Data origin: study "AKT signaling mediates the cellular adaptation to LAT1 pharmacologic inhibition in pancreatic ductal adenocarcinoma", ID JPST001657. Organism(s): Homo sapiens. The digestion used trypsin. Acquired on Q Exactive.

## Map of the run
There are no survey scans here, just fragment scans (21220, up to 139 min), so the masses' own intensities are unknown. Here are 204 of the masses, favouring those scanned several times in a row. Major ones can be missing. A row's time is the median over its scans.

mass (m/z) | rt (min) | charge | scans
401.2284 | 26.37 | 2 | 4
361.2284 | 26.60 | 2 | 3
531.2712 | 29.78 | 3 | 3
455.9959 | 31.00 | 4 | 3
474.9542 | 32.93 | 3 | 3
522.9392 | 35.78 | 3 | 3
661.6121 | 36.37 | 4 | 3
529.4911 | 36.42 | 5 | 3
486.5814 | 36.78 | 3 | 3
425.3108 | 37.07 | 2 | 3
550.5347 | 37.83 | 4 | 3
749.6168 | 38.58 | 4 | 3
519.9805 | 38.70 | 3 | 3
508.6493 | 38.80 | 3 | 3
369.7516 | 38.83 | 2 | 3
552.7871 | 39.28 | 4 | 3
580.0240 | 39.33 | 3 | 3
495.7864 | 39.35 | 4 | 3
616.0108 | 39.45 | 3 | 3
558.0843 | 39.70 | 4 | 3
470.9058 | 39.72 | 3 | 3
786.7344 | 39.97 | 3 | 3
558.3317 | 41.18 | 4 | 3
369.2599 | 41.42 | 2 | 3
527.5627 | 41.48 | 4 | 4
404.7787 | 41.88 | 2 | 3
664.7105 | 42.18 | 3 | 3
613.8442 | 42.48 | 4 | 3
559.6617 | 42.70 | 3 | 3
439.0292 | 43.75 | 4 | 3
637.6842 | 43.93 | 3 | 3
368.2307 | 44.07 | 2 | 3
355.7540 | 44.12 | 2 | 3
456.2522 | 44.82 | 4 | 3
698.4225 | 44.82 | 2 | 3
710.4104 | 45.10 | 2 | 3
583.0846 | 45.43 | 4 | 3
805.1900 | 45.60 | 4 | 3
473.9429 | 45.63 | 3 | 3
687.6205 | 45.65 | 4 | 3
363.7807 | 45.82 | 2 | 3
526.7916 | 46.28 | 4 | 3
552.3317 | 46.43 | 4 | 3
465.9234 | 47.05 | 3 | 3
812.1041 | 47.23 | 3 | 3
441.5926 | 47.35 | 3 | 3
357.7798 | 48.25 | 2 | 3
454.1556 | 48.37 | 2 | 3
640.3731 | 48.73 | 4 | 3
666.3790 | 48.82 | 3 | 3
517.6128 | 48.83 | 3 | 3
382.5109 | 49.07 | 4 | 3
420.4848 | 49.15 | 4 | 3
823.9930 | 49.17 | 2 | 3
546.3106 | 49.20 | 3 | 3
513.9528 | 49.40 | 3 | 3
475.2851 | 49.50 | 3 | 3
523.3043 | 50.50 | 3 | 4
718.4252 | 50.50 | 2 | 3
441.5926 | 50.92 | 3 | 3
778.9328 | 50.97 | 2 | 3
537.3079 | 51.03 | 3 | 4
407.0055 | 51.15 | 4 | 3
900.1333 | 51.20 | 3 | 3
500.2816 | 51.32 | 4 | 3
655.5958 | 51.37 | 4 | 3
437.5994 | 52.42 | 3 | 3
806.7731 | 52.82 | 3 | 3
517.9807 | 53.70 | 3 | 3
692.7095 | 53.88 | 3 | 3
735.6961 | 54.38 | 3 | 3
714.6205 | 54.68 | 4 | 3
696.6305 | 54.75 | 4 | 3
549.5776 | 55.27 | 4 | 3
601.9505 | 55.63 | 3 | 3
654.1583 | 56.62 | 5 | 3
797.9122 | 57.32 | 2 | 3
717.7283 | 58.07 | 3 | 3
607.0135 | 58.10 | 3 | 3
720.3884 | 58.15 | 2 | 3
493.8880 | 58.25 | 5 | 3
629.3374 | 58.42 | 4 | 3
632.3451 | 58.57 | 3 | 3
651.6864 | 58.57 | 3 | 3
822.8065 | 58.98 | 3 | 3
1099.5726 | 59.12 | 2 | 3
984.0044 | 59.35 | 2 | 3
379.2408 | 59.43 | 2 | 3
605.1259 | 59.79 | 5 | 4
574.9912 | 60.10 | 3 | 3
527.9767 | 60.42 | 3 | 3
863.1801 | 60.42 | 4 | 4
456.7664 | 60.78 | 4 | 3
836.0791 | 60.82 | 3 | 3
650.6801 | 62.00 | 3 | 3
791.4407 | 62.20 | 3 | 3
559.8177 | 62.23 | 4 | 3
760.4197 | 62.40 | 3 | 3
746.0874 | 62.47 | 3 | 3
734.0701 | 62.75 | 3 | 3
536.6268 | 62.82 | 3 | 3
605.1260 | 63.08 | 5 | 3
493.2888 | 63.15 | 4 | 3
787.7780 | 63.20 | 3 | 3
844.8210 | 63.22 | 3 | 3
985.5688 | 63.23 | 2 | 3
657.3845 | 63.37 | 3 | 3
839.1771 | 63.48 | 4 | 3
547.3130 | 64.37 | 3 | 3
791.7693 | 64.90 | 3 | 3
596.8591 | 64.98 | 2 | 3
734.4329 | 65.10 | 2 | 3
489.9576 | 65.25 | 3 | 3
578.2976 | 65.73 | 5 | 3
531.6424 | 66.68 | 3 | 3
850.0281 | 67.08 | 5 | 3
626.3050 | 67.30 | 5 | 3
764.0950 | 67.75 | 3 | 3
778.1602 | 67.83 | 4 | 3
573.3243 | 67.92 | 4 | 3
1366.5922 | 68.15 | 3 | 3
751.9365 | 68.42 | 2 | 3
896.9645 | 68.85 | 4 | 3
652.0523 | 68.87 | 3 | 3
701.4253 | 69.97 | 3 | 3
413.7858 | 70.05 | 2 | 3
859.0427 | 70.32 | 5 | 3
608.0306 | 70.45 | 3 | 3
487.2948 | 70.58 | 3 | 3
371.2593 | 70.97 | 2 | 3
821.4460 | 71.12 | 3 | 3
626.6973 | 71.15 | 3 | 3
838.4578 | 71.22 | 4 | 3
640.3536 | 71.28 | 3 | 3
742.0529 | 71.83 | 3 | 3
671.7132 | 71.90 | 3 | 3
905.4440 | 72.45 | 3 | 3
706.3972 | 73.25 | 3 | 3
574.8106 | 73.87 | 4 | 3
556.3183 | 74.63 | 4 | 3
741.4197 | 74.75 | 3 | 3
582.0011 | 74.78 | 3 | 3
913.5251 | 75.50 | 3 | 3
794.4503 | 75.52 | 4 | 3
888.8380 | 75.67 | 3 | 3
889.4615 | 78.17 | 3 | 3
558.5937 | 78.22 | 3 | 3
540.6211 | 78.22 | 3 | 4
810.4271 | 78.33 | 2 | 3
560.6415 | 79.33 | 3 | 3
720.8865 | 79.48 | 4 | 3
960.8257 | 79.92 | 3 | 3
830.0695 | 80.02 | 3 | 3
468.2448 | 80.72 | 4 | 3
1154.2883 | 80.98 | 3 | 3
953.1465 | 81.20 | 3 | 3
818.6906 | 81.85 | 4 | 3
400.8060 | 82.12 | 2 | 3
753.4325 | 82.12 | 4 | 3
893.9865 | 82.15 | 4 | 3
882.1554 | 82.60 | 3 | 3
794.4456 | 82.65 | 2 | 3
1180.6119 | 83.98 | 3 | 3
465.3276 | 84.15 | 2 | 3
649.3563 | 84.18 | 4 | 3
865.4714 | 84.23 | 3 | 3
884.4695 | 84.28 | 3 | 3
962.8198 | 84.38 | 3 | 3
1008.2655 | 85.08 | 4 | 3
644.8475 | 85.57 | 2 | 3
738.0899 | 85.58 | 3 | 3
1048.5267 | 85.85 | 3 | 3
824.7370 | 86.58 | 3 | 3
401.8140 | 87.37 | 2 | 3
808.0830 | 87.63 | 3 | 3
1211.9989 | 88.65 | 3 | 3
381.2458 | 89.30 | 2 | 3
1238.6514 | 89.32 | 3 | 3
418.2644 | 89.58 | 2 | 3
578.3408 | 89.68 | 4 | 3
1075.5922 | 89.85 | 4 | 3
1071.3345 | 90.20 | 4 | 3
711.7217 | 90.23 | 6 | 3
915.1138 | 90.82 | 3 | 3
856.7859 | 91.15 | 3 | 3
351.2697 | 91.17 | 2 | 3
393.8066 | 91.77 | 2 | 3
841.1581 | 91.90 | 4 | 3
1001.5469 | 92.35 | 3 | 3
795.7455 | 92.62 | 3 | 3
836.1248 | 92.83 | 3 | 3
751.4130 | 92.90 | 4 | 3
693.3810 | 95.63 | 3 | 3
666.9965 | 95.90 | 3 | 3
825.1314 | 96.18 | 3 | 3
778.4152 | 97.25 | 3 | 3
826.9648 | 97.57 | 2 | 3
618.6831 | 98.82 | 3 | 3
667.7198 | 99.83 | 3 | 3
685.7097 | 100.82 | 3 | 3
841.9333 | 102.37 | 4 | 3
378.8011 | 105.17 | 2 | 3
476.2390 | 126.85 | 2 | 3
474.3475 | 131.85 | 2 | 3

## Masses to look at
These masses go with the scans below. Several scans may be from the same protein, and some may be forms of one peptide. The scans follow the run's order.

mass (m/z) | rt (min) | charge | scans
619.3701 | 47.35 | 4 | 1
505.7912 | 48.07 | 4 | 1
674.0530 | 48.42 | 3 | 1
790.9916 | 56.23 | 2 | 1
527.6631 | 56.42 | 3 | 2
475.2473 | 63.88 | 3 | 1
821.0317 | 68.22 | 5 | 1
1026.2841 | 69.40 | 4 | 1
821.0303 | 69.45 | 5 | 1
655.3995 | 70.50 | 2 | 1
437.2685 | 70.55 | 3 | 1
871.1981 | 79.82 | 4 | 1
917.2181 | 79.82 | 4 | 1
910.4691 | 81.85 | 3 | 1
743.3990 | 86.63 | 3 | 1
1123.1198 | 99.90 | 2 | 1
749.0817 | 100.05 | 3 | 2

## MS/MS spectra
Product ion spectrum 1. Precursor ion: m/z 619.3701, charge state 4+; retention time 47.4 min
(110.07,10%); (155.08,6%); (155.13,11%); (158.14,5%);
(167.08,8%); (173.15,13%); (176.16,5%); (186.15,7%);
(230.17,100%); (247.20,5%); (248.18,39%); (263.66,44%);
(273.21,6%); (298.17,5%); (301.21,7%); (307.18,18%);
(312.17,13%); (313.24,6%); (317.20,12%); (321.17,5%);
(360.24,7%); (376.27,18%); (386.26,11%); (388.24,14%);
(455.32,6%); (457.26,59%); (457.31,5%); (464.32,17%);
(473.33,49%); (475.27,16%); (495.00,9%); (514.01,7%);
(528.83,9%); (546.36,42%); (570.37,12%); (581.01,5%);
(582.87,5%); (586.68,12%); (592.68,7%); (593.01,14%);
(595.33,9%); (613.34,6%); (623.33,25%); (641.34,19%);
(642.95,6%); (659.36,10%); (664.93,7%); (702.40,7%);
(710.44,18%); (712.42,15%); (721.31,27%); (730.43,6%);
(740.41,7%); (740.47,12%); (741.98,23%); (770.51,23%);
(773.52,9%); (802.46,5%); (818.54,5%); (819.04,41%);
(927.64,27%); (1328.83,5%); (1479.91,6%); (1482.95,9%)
Possible sequences:
1) [+229.1629]-SAS[+79.9663]PSVPGPTK[+229.1629]PK[+229.1629]PK[+229.1629]	moderate, 80%
2) [+229.1629]-SASPS[+79.9663]VPGPTK[+229.1629]PK[+229.1629]PK[+229.1629]	very weak, 20%
Protein: Histone-lysine N-methyltransferase 2A (KMT2A, Q03164)
Peaks accounted for (best match):
230.17 → whole tag
317.20 → b1+
360.24 → a2+
376.27 → y1+
388.24 → b2+
455.32 → y2-H2O+
457.26 → b3-H3PO4+
464.32 → y4++
473.33 → y2+
495.00 → y7+++
514.01 → y8+++
546.36 → y9+++
641.34 → b5-H3PO4+
642.95 → y5++
710.44 → int. PGPTK[+229.1629]
721.31 → b5-H2O+
740.41 → b6-H3PO4+
770.51 → y8++
819.04 → y9++
927.64 → y4+

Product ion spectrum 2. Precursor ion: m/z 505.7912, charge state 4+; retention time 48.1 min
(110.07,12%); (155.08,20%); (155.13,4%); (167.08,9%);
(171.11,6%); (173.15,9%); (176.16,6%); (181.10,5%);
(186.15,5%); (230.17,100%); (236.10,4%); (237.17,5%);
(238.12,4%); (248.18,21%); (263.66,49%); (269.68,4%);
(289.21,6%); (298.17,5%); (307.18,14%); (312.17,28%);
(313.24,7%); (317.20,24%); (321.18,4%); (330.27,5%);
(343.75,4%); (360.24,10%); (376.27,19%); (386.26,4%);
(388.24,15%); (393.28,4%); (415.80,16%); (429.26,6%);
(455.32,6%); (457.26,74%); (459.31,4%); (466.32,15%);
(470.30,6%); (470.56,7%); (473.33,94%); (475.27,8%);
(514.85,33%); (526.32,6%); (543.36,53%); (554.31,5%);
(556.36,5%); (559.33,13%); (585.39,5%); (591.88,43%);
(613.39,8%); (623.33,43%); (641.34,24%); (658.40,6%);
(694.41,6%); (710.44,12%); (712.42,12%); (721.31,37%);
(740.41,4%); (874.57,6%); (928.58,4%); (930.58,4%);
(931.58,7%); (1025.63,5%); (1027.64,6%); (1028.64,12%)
Possible sequences:
1) [+229.1629]-SAS[+79.9663]PSVPGPTK[+229.1629]PK[+229.1629]	strong, 95%
Protein: Histone-lysine N-methyltransferase 2A (KMT2A, Q03164)
Peaks accounted for:
155.08 → int. PG
230.17 → whole tag
237.17 → y2++
289.21 → a1+
317.20 → b1+
360.24 → a2+
376.27 → y1+
388.24 → b2+
415.80 → y3++
455.32 → y2-H2O+
457.26 → b3-H3PO4+
459.31 → int. TK[+229.1629]
466.32 → y4++
473.33 → y2+
514.85 → y5++
543.36 → y6++
554.31 → b4-H3PO4+
556.36 → int. PTK[+229.1629]
591.88 → y7++
613.39 → int. GPTK[+229.1629]
641.34 → b5-H3PO4+
710.44 → int. PGPTK[+229.1629]
721.31 → b5-H2O+
740.41 → b6-H3PO4+

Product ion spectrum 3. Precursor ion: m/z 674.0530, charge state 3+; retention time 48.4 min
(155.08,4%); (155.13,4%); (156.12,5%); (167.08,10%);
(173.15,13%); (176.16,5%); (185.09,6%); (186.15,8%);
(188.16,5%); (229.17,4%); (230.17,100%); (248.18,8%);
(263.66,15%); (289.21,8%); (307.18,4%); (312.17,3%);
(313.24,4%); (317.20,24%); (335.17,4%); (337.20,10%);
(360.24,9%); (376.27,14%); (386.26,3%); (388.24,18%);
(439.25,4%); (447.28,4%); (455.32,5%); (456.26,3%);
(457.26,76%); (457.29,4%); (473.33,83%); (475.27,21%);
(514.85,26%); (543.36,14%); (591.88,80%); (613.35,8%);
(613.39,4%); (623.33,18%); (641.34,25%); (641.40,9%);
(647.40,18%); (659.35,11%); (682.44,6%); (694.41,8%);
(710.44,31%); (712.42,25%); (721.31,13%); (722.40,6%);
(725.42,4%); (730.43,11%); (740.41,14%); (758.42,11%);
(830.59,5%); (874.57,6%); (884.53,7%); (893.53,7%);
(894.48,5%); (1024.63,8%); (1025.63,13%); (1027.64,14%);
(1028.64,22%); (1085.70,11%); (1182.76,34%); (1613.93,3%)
Same neutral mass as scan 2, at another charge and at about the same time. Shared peaks include scan 2's b1+, b2+, y1+, y2+, y5++, y6++ and y7++.
Possible sequences:
1) [+229.1629]-SAS[+79.9663]PSVPGPTK[+229.1629]PK[+229.1629]	weak, 55%
2) [+229.1629]-SASPS[+79.9663]VPGPTK[+229.1629]PK[+229.1629]	weak, 45%
Protein: Histone-lysine N-methyltransferase 2A (KMT2A, Q03164)
Peaks accounted for (best match):
155.08 → int. PG
167.08 → int. PS-H2O
185.09 → int. PS
230.17 → whole tag
289.21 → a1+
317.20 → b1+
360.24 → a2+
376.27 → y1+
388.24 → b2+
455.32 → y2-H2O+
457.26 → b3-H3PO4+
473.33 → y2+
514.85 → y5++
543.36 → y6++
591.88 → y7++
641.34 → b5-H3PO4+
641.40 → prec-H3PO4+++
710.44 → int. PGPTK[+229.1629]
721.31 → b5-H2O+
725.42 → b11-H3PO4++
740.41 → b6-H3PO4+
830.59 → y3+
894.48 → b8-H3PO4+
1085.70 → y6+
1182.76 → y7+

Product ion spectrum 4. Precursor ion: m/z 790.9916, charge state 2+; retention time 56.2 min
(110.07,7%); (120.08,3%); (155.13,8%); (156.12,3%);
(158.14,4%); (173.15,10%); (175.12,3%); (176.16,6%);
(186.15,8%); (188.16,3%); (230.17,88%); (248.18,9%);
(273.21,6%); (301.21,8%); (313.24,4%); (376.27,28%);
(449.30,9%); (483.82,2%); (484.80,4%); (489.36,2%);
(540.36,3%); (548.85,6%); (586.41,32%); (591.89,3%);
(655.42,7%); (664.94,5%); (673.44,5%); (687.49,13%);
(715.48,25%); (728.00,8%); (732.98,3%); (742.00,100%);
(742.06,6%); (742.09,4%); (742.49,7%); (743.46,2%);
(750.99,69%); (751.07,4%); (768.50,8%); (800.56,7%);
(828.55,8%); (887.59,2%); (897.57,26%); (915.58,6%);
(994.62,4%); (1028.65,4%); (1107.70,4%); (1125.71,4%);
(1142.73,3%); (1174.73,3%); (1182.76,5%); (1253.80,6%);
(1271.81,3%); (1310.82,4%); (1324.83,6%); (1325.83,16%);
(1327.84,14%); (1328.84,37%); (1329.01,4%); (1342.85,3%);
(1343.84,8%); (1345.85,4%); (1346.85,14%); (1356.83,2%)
Possible sequences:
1) [+229.1629]-AGK[+229.1629]LS[+79.9663]PLK[+229.1629]	very strong, 98%
Protein: Histone-lysine N-methyltransferase 2A (KMT2A, Q03164) (or a close relative)
Peaks accounted for:
230.17 → whole tag
273.21 → a1+
301.21 → b1+
376.27 → y1+
449.30 → b5-H3PO4++
489.36 → y2+
586.41 → y3+
687.49 → a3+
715.48 → b3+
742.00 → prec-H3PO4++

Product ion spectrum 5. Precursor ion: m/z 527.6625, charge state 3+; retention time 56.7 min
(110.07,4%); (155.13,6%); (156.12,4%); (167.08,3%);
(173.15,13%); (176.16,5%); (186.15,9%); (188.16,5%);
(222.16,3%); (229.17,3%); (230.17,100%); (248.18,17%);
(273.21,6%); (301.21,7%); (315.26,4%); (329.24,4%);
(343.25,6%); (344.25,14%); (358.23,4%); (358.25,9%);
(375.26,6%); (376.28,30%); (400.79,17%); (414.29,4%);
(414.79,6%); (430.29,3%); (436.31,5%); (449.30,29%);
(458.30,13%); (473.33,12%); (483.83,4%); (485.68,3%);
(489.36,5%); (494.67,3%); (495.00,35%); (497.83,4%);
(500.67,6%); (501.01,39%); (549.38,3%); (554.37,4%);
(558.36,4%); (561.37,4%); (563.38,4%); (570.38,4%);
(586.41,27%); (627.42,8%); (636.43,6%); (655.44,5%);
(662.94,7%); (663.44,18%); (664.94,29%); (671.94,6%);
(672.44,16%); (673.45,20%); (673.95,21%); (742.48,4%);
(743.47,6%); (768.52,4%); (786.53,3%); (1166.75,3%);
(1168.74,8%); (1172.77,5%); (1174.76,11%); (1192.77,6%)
The same neutral mass as scan 4, at another charge and at about the same time. The peaks in common include scan 4's b1+, y1+, y2+ and y3+.
Possible sequences:
1) [+229.1629]-AGK[+229.1629]LS[+79.9663]PLK[+229.1629]	very strong, 99%
Protein: Histone-lysine N-methyltransferase 2A (KMT2A, Q03164) (or a close relative)
Peaks accounted for:
230.17 → whole tag
273.21 → a1+
301.21 → b1+
358.23 → b2+
358.25 → b3++
376.28 → y1+
414.79 → b4++
449.30 → b5-H3PO4++
489.36 → y2+
495.00 → prec-H3PO4+++
497.83 → b6-H3PO4++
554.37 → b7-H3PO4++
586.41 → y3+
655.44 → y4-H3PO4+
768.52 → y5-H3PO4+

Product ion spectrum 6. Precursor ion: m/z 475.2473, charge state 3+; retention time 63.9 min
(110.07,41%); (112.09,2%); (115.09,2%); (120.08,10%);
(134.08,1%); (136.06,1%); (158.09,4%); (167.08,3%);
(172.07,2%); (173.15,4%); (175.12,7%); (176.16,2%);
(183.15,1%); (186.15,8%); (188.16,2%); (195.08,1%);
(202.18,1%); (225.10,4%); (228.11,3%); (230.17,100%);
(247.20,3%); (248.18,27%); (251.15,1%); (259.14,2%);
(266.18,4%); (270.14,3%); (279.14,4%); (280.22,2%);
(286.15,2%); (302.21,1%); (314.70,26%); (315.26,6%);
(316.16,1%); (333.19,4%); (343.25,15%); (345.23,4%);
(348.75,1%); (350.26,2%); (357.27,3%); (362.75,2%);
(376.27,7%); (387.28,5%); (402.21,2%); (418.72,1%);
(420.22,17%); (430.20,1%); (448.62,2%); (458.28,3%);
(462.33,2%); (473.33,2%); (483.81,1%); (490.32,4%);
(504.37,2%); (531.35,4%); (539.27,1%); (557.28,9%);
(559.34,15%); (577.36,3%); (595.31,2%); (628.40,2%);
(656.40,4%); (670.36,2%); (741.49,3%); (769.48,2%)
Possible sequences:
1) [+229.1629]-LFS[+79.9663]PLHSGTR	very strong, 99%
Protein: Histone-lysine N-methyltransferase 2A (KMT2A, Q03164)
Peaks accounted for:
110.07 → imm H
112.09 → imm R-NH3
120.08 → imm F
158.09 → y1-NH3+
175.12 → y1+
230.17 → whole tag
259.14 → y2-NH3+
270.14 → y5-H2O++
279.14 → y5++
315.26 → a1+
316.16 → y3-NH3+
333.19 → y3+
343.25 → b1+
402.21 → y4-H2O+
418.72 → y8-H3PO4++
420.22 → y4+
462.33 → a2+
490.32 → b2+
539.27 → y5-H2O+
557.28 → y5+
559.34 → b3-H3PO4+
656.40 → b4-H3PO4+
670.36 → y6+
769.48 → b5-H3PO4+

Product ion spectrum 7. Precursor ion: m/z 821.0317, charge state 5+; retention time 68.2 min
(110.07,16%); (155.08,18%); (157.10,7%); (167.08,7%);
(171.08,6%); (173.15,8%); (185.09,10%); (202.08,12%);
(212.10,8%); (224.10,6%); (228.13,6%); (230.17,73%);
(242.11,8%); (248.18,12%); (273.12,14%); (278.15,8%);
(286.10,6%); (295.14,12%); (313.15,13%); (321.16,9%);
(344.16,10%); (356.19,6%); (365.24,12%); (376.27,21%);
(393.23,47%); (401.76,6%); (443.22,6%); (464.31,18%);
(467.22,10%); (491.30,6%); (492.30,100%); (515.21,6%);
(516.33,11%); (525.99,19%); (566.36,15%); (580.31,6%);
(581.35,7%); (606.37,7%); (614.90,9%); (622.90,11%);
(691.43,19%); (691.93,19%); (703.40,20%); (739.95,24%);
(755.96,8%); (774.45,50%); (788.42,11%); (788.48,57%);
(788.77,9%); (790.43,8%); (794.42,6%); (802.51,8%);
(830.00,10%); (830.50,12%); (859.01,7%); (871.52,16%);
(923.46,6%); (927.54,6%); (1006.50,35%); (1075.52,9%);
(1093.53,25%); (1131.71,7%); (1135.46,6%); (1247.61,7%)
Possible sequences:
1) [+229.1629]-YVPNSTDSPGPSQISNAAVQTT[+79.9663]PPHLK[+229.1629]PATEK[+229.1629] isolated at M+1	strong, 85%
2) [+229.1629]-YVPNSTDSPGPS[+79.9663]QISNAAVQTTPPHLK[+229.1629]PATEK[+229.1629] isolated at M+1	very weak, 5%
3) [+229.1629]-YVPNSTDSPGPSQIS[+79.9663]NAAVQTTPPHLK[+229.1629]PATEK[+229.1629] isolated at M+1	very weak, 5%
Protein: Histone-lysine N-methyltransferase 2A (KMT2A, Q03164)
Peaks accounted for (best match):
110.07 → imm H
155.08 → int. PG
157.10 → int. SP-CO
167.08 → int. SP-H2O
185.09 → int. SP
202.08 → int. NS
212.10 → int. PN
224.10 → int. SPG-H2O
228.13 → int. VQ
230.17 → whole tag
242.11 → int. SPG
273.12 → int. SNA
295.14 → int. PSQ-H2O
313.15 → int. PSQ
344.16 → int. SNAA
356.19 → int. NAAV
365.24 → a1+
376.27 → y1+
393.23 → b1+
443.22 → int. QISN
464.31 → a2+
467.22 → int. PGPSQ
492.30 → b2+
515.21 → int. PNSTD
525.99 → y10+++
566.36 → y6++
580.31 → int. PGPSQI
606.37 → y3+
622.90 → y7++
691.43 → y8++
691.93 → y8++ 13C
703.40 → b4+
739.95 → y9++
774.45 → y5+
788.48 → y10++
790.43 → b5+
802.51 → int. PPHLK[+229.1629]
830.00 → y11-H3PO4++
830.50 → y11-H3PO4++ 13C
1006.50 → b7+
1075.52 → b8-H2O+
1093.53 → b8+
1131.71 → y6+
1247.61 → b10+

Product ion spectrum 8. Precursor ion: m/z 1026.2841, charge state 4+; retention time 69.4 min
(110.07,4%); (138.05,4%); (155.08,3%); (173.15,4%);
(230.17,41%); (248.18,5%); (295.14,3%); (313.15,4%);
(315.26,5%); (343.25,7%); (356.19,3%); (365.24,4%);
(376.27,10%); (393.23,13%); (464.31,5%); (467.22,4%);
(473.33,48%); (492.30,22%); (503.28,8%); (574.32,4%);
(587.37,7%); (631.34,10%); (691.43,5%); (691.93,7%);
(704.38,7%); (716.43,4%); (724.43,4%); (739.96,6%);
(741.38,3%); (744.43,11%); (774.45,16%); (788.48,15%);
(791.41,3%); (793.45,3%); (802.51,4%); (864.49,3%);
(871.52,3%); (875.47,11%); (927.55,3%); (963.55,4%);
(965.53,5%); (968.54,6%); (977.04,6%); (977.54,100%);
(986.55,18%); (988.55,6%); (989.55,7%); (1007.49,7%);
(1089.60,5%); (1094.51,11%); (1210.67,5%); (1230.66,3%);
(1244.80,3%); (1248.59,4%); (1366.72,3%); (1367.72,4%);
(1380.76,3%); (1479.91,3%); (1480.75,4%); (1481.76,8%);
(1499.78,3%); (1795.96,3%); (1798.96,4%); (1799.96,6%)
Possible sequences:
1) [+229.1629]-YVPN[+0.9840]STDSPGPSQISNAAVQT[+79.9663]TPPHLK[+229.1629]PATEK[+229.1629] isolated at M+1	strong, 90%
Protein: Histone-lysine N-methyltransferase 2A (KMT2A, Q03164)
Peaks accounted for:
110.07 → imm H
230.17 → whole tag
295.14 → int. PSQ-H2O
313.15 → int. PSQ
356.19 → int. NAAV
365.24 → a1+
376.27 → y1+
393.23 → b1+
464.31 → a2+
467.22 → int. PGPSQ
492.30 → b2+
691.43 → y8++
691.93 → y8++ 13C
704.38 → b4+
739.96 → y9++
774.45 → y5+
788.48 → y10++
791.41 → b5+
802.51 → int. PPHLK[+229.1629]
1007.49 → b7+
1094.51 → b8+
1244.80 → y7+
1248.59 → b10+

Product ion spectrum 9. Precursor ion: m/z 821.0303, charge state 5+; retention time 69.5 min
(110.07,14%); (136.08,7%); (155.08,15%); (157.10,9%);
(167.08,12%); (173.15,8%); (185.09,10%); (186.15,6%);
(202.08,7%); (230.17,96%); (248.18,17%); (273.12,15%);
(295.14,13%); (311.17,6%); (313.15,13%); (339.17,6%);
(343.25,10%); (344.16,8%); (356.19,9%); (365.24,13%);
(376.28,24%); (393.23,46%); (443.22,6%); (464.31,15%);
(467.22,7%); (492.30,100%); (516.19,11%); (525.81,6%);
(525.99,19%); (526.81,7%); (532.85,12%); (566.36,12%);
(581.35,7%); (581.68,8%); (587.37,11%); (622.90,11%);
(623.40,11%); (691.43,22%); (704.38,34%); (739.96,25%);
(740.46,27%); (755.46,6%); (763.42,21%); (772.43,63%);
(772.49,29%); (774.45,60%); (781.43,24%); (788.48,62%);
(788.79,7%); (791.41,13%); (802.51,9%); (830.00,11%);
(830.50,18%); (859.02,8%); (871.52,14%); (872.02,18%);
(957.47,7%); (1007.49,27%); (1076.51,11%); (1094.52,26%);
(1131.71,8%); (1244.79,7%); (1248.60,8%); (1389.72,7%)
Possible sequences:
1) [+229.1629]-YVPN[+0.9840]S[+79.9663]TDSPGPSQISNAAVQTTPPHLK[+229.1629]PATEK[+229.1629]	moderate, 75%
2) [+229.1629]-YVPNSTDSPGPSQISNAAVQTT[+79.9663]PPHLK[+229.1629]PATEK[+229.1629] isolated at M+1	very weak, 5%
Protein: Histone-lysine N-methyltransferase 2A (KMT2A, Q03164), if the peptide is right
Peaks accounted for (best match):
110.07 → imm H
136.08 → imm Y
155.08 → int. PG
157.10 → int. SP-CO
167.08 → int. SP-H2O
185.09 → int. SP
202.08 → int. SN
230.17 → whole tag
273.12 → int. SNA
295.14 → int. PSQ-H2O
313.15 → int. PSQ
339.17 → int. SPGP
344.16 → int. SNAA
356.19 → int. NAAV
365.24 → a1+
376.28 → y1+
393.23 → b1+
443.22 → int. QISN
464.31 → a2+
467.22 → int. PGPSQ
492.30 → b2+
525.99 → y10+++
566.36 → y6++
622.90 → y7++
623.40 → y7++ 13C
691.43 → y8++
704.38 → b4+
739.96 → y9++
740.46 → y9++ 13C
774.45 → y5+
788.48 → y10++
802.51 → int. PPHLK[+229.1629]
830.00 → y11-H2O++
830.50 → y11-H2O++ 13C
1076.51 → b8-H3PO4+
1131.71 → y6+
1244.79 → y7+

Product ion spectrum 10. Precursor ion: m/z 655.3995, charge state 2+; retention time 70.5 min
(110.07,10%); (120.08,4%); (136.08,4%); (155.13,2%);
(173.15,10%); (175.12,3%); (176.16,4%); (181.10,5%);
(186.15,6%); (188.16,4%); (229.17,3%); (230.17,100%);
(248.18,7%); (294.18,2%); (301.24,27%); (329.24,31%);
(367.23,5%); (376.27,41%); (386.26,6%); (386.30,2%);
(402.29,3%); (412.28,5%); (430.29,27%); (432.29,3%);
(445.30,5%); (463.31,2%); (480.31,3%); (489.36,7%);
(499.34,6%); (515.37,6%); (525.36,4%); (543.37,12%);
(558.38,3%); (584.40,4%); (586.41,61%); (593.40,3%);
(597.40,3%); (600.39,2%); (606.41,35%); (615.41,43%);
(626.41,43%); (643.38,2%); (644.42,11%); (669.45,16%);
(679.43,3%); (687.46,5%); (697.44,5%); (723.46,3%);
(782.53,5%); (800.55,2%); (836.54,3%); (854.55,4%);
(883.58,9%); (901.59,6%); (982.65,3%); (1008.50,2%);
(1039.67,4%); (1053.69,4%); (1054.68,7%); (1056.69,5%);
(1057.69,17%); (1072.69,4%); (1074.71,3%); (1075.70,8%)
Possible sequences:
1) [+229.1629]-VTLT[+79.9663]PLK[+229.1629]	very strong, 99%
Protein: Histone-lysine N-methyltransferase 2A (KMT2A, Q03164)
Peaks accounted for:
230.17 → whole tag
301.24 → a1+
329.24 → b1+
376.27 → y1+
402.29 → a2+
412.28 → b2-H2O+
430.29 → b2+
489.36 → y2+
515.37 → a3+
525.36 → b3-H2O+
543.37 → b3+
586.41 → y3+
606.41 → prec-H3PO4++
626.41 → b4-H3PO4+
669.45 → y4-H3PO4+
723.46 → b5-H3PO4+
782.53 → y5-H3PO4+
836.54 → b6-H3PO4+
883.58 → y6-H3PO4+

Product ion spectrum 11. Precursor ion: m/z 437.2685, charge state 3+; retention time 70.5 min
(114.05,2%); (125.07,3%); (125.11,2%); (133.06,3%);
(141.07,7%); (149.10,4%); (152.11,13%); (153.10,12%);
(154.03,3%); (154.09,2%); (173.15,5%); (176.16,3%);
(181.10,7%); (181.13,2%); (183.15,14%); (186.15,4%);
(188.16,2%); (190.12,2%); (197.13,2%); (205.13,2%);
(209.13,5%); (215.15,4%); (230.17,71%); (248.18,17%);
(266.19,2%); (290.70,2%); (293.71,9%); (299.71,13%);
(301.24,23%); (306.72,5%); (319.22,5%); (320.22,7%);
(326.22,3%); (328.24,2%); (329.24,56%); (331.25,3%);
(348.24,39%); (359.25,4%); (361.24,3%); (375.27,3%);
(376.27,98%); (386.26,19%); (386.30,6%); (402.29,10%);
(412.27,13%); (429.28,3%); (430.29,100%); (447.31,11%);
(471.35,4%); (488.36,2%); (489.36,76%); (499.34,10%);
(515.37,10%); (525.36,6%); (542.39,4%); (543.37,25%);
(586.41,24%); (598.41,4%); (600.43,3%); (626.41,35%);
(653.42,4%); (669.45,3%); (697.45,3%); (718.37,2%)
The same neutral mass as scan 10, at another charge and at about the same time. Shared peaks include scan 10's b1+, b2+, b3+, y1+, y2+ and y3+.
Possible sequences:
1) [+229.1629]-VTLT[+79.9663]PLK[+229.1629]	very strong, 99%
Protein: Histone-lysine N-methyltransferase 2A (KMT2A, Q03164)
Peaks accounted for:
230.17 → whole tag
293.71 → y3++
301.24 → a1+
329.24 → b1+
359.25 → y1-NH3+
376.27 → y1+
402.29 → a2+
412.27 → b2-H2O+
430.29 → b2+
471.35 → y2-H2O+
489.36 → y2+
515.37 → a3+
525.36 → b3-H2O+
543.37 → b3+
586.41 → y3+
626.41 → b4-H3PO4+
669.45 → y4-H3PO4+

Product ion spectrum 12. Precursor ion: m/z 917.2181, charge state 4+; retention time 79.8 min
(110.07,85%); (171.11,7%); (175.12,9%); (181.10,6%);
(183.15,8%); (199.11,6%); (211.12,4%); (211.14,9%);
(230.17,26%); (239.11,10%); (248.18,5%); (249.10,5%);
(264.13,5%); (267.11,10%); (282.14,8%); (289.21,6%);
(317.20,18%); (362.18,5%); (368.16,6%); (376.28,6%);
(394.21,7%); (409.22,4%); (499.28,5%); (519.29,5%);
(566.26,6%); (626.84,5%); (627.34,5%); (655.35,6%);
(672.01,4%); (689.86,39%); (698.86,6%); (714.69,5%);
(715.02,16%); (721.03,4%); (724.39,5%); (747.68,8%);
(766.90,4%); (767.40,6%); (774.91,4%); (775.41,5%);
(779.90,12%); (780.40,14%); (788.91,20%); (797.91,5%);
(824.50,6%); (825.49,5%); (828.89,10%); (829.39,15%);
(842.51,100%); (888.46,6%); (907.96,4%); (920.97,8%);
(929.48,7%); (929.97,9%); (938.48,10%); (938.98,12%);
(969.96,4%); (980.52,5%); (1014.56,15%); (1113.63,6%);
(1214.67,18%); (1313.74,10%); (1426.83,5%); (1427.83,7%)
Possible sequences:
1) [+229.1629]-SPGC[+57.0215]RPLPSAGS[+79.9663]PTPTTHEIVTVGDPLLSSGLR	weak, 55%
2) [+229.1629]-SPGC[+57.0215]RPLPSAGSPT[+79.9663]PTTHEIVTVGDPLLSSGLR	very weak, 35%
Protein: Histone-lysine N-methyltransferase 2A (KMT2A, Q03164)
Peaks accounted for (best match):
110.07 → imm H
171.11 → int. GL
175.12 → y1+
181.10 → int. PT-H2O
183.15 → int. PL-CO
199.11 → int. PT
211.12 → int. TH-CO
211.14 → int. PL
230.17 → whole tag
239.11 → int. TH
249.10 → int. HE-H2O
267.11 → int. HE
289.21 → a1+
317.20 → b1+
368.16 → int. THE
394.21 → b5++
499.28 → b7++
519.29 → y5+
566.26 → int. PTTHE
626.84 → b10++
627.34 → b10++ 13C
655.35 → b11++
689.86 → b12-H3PO4++
788.91 → b14-H3PO4++
824.50 → y8-H2O+
825.49 → y8-NH3+
828.89 → b14-H2O++
829.39 → b14-NH3++
842.51 → y8+
938.48 → b17-H3PO4++
938.98 → b17-H3PO4++ 13C
980.52 → b7-NH3+
1014.56 → y10+
1113.63 → y11+
1214.67 → y12+
1313.74 → y13+
1426.83 → y14+
1427.83 → y14+ 13C

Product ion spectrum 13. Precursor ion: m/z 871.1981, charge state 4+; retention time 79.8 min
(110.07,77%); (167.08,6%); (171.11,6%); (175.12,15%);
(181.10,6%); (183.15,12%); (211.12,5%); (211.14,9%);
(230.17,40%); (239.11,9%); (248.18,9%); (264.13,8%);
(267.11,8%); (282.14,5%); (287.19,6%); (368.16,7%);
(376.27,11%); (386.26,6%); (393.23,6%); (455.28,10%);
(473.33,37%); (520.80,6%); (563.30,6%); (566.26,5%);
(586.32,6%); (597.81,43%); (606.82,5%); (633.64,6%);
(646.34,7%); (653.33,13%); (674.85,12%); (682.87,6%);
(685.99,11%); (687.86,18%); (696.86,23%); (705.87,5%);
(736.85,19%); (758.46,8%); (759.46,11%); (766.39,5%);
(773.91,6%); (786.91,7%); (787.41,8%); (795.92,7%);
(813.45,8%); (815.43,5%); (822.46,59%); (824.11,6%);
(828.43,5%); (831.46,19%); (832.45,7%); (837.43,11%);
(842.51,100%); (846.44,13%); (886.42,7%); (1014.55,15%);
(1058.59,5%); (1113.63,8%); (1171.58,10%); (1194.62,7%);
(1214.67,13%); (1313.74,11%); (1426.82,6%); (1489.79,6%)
Possible sequences:
1) [+229.1629]-GC[+57.0215]RPLPSAGS[+79.9663]PTPTTHEIVTVGDPLLSSGLR	strong, 90%
Protein: Histone-lysine N-methyltransferase 2A (KMT2A, Q03164)
Peaks accounted for:
110.07 → imm H
171.11 → int. GL
175.12 → y1+
183.15 → int. PL-CO
211.12 → int. TH-CO
211.14 → int. PL
230.17 → whole tag
239.11 → int. TH
267.11 → int. HE
287.19 → b1+
368.16 → int. THE
563.30 → b9++
566.26 → int. PTTHE
597.81 → b10-H3PO4++
646.34 → b11-H3PO4++
685.99 → b17+++
696.86 → b12-H3PO4++
736.85 → b12-H2O++
795.92 → b14-H3PO4++
842.51 → y8+
846.44 → b15-H3PO4++
886.42 → b15-H2O++
1014.55 → y10+
1113.63 → y11+
1194.62 → b10-H3PO4+
1214.67 → y12+
1313.74 → y13+
1426.82 → y14+
1489.79 → b13-H3PO4+

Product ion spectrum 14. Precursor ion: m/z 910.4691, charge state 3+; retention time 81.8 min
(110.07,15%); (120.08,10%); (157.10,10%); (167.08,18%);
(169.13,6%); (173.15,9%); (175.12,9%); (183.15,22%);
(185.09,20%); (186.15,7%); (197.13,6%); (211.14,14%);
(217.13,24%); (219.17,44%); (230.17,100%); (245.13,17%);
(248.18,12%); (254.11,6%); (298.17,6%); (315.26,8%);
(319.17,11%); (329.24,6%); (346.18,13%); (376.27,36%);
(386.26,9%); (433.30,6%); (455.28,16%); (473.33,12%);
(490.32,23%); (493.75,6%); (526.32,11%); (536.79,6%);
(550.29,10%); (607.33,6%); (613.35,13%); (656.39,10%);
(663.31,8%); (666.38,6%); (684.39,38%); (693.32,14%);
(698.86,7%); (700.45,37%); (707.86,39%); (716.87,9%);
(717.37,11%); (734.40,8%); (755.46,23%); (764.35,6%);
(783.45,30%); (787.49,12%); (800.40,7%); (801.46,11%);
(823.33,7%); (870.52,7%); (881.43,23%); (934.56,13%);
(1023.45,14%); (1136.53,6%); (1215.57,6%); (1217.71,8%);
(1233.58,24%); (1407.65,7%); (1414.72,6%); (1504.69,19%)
Possible sequences:
1) [+229.1629]-SGSDRNS[+79.9663]AILSDPSVFSPLNK[+229.1629]	very weak, 35%
2) [+229.1629]-SGS[+79.9663]DRNSAILSDPSVFSPLNK[+229.1629]	very weak, 30%
3) [+229.1629]-S[+79.9663]GSDRNSAILSDPSVFSPLNK[+229.1629]	very weak, 25%
Protein: Histone-lysine N-methyltransferase 2A (KMT2A, Q03164)
Peaks accounted for (best match):
120.08 → imm F
230.17 → whole tag
298.17 → int. SPL
376.27 → y1+
490.32 → y2+
493.75 → b8-H3PO4++
550.29 → b9-H3PO4++
700.45 → y4+
707.86 → b12-H3PO4++
787.49 → y5+
934.56 → y6+
1217.71 → y9+
1414.72 → b12-H3PO4+

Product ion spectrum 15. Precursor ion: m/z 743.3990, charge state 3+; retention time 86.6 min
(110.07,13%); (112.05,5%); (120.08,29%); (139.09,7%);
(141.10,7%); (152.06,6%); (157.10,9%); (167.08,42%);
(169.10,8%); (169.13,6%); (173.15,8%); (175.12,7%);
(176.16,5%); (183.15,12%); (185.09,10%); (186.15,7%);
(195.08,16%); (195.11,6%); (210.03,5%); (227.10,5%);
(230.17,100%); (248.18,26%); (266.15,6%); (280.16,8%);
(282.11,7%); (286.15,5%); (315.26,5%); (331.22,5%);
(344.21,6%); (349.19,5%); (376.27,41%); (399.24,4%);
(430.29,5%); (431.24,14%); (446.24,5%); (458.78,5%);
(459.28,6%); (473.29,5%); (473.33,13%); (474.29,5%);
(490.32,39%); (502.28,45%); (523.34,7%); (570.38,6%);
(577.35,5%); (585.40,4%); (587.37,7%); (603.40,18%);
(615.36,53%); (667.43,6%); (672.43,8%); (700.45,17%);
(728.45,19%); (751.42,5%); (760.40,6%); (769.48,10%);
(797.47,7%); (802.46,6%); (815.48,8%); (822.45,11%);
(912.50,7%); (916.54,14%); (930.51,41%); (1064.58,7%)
Possible sequences:
1) [+229.1629]-NSAILSDPSVFS[+79.9663]PLNK[+229.1629] isolated at M+1	very strong, 99%
Protein: Histone-lysine N-methyltransferase 2A (KMT2A, Q03164)
Peaks accounted for:
120.08 → imm F
157.10 → int. PS-CO
167.08 → int. PS-H2O
185.09 → int. PS
230.17 → whole tag
344.21 → b1+
376.27 → y1+
431.24 → b2+
458.78 → y6-H3PO4++
459.28 → y6-H3PO4++ 13C
473.29 → y2-NH3+
474.29 → a3+
490.32 → y2+
502.28 → b3+
587.37 → a4+
603.40 → y3+
615.36 → b4+
700.45 → y4+
728.45 → b5+
769.48 → y5-H3PO4+
797.47 → b6-H2O+
815.48 → b6+
912.50 → b7-H2O+
916.54 → y6-H3PO4+
930.51 → b7+

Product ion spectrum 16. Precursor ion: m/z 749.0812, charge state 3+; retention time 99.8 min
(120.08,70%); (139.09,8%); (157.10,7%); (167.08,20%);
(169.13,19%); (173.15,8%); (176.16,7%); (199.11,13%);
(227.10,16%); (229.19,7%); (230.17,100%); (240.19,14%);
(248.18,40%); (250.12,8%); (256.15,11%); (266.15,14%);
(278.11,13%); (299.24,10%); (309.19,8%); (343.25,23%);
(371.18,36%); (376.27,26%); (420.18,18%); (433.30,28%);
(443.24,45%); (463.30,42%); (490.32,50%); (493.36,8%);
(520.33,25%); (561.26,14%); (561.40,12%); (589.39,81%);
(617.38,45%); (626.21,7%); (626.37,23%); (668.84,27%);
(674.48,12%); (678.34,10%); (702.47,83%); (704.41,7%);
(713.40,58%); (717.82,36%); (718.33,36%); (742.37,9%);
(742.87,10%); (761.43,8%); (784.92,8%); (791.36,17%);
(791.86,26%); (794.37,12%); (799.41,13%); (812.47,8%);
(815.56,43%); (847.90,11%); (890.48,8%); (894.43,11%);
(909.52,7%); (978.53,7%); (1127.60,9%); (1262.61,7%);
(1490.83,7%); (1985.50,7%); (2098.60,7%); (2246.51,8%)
Possible sequences:
1) [+229.1629]-LFVLLPEQS[+79.9663]PVSYSK[+229.1629]	very strong, 99%
Protein: Isoform 4 of Ubiquitin carboxyl-terminal hydrolase 47 (USP47, Q96K76-4) (or a close relative)
Peaks accounted for:
120.08 → imm F
230.17 → whole tag
343.25 → b1+
376.27 → y1+
463.30 → y2+
490.32 → b2+
561.40 → a3+
589.39 → b3+
626.37 → y3+
674.48 → a4+
702.47 → b4+
713.40 → y4+
812.47 → y5+
815.56 → b5+
909.52 → y6+
978.53 → y7-H3PO4+

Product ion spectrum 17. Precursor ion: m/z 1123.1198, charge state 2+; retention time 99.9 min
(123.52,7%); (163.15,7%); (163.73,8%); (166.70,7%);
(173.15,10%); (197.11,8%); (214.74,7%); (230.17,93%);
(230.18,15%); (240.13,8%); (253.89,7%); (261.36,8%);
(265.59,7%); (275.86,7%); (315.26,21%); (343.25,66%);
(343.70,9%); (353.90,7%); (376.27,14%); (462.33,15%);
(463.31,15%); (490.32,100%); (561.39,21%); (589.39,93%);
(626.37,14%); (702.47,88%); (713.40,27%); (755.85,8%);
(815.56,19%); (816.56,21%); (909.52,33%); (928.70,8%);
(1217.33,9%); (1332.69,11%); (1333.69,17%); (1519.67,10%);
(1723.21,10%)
Same neutral mass as scan 16, at another charge and at about the same time. The peaks in common include that scan's b3+, b4+, b5+, y1+, y2+, y3+, y4+ and y6+.
Possible sequences:
1) [+229.1629]-LFVLLPEQS[+79.9663]PVSYSK[+229.1629]	very strong, 99%
Protein: Isoform 4 of Ubiquitin carboxyl-terminal hydrolase 47 (USP47, Q96K76-4) (or a close relative)
Peaks accounted for:
230.17 → whole tag
315.26 → a1+
343.25 → b1+
376.27 → y1+
462.33 → a2+
463.31 → y2+
490.32 → b2+
561.39 → a3+
589.39 → b3+
626.37 → y3+
702.47 → b4+
713.40 → y4+
815.56 → b5+
909.52 → y6+
1332.69 → y10-H3PO4+
1333.69 → y10-H3PO4+ 13C

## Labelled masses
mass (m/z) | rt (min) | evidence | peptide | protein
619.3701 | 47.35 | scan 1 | [+229.1629]-SAS[+79.9663]PSVPGPTK[+229.1629]PK[+229.1629]PK[+229.1629] (site uncertain) | KMT2A
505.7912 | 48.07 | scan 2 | [+229.1629]-SAS[+79.9663]PSVPGPTK[+229.1629]PK[+229.1629] | KMT2A
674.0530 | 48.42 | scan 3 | [+229.1629]-SAS[+79.9663]PSVPGPTK[+229.1629]PK[+229.1629] (site uncertain) | KMT2A
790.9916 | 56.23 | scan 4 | [+229.1629]-AGK[+229.1629]LS[+79.9663]PLK[+229.1629] | KMT2A (or a close relative)
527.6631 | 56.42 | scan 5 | [+229.1629]-AGK[+229.1629]LS[+79.9663]PLK[+229.1629] | KMT2A (or a close relative)
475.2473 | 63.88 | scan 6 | [+229.1629]-LFS[+79.9663]PLHSGTR | KMT2A
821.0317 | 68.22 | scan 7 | [+229.1629]-YVPNSTDSPGPSQISNAAVQTT[+79.9663]PPHLK[+229.1629]PATEK[+229.1629] isolated at M+1 (site uncertain) | KMT2A
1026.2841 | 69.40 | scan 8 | [+229.1629]-YVPN[+0.9840]STDSPGPSQISNAAVQT[+79.9663]TPPHLK[+229.1629]PATEK[+229.1629] isolated at M+1 | KMT2A
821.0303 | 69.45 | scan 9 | [+229.1629]-YVPN[+0.9840]S[+79.9663]TDSPGPSQISNAAVQTTPPHLK[+229.1629]PATEK[+229.1629] (uncertain) | KMT2A, if the peptide is right
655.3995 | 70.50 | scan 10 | [+229.1629]-VTLT[+79.9663]PLK[+229.1629] | KMT2A
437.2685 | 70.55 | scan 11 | [+229.1629]-VTLT[+79.9663]PLK[+229.1629] | KMT2A
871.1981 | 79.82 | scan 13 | [+229.1629]-GC[+57.0215]RPLPSAGS[+79.9663]PTPTTHEIVTVGDPLLSSGLR | KMT2A
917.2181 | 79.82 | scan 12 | [+229.1629]-SPGC[+57.0215]RPLPSAGS[+79.9663]PTPTTHEIVTVGDPLLSSGLR (site uncertain) | KMT2A
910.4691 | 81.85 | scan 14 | [+229.1629]-SGSDRNS[+79.9663]AILSDPSVFSPLNK[+229.1629] (site uncertain) | KMT2A
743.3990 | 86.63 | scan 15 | [+229.1629]-NSAILSDPSVFS[+79.9663]PLNK[+229.1629] isolated at M+1 | KMT2A
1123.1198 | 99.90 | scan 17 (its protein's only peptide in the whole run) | [+229.1629]-LFVLLPEQS[+79.9663]PVSYSK[+229.1629] | USP47 (or a close relative) (rests on one peptide)
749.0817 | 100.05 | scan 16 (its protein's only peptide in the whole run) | [+229.1629]-LFVLLPEQS[+79.9663]PVSYSK[+229.1629] | USP47 (or a close relative) (rests on one peptide)

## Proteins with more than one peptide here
- Scans 1, 2, 3, 4, 5, 6, 7, 8, 10, 11, 12, 13, 14 and 15: 10 peptides of Histone-lysine N-methyltransferase 2A (KMT2A, Q03164). These scans cover residues 181-201, 275-282, 678-687, 2156-2188, 2522-2528, 3046-3077 and 3525-3539 of its 3969 residues. 1 of the peptides could also come from a close relative. Scan 9 may belong here too.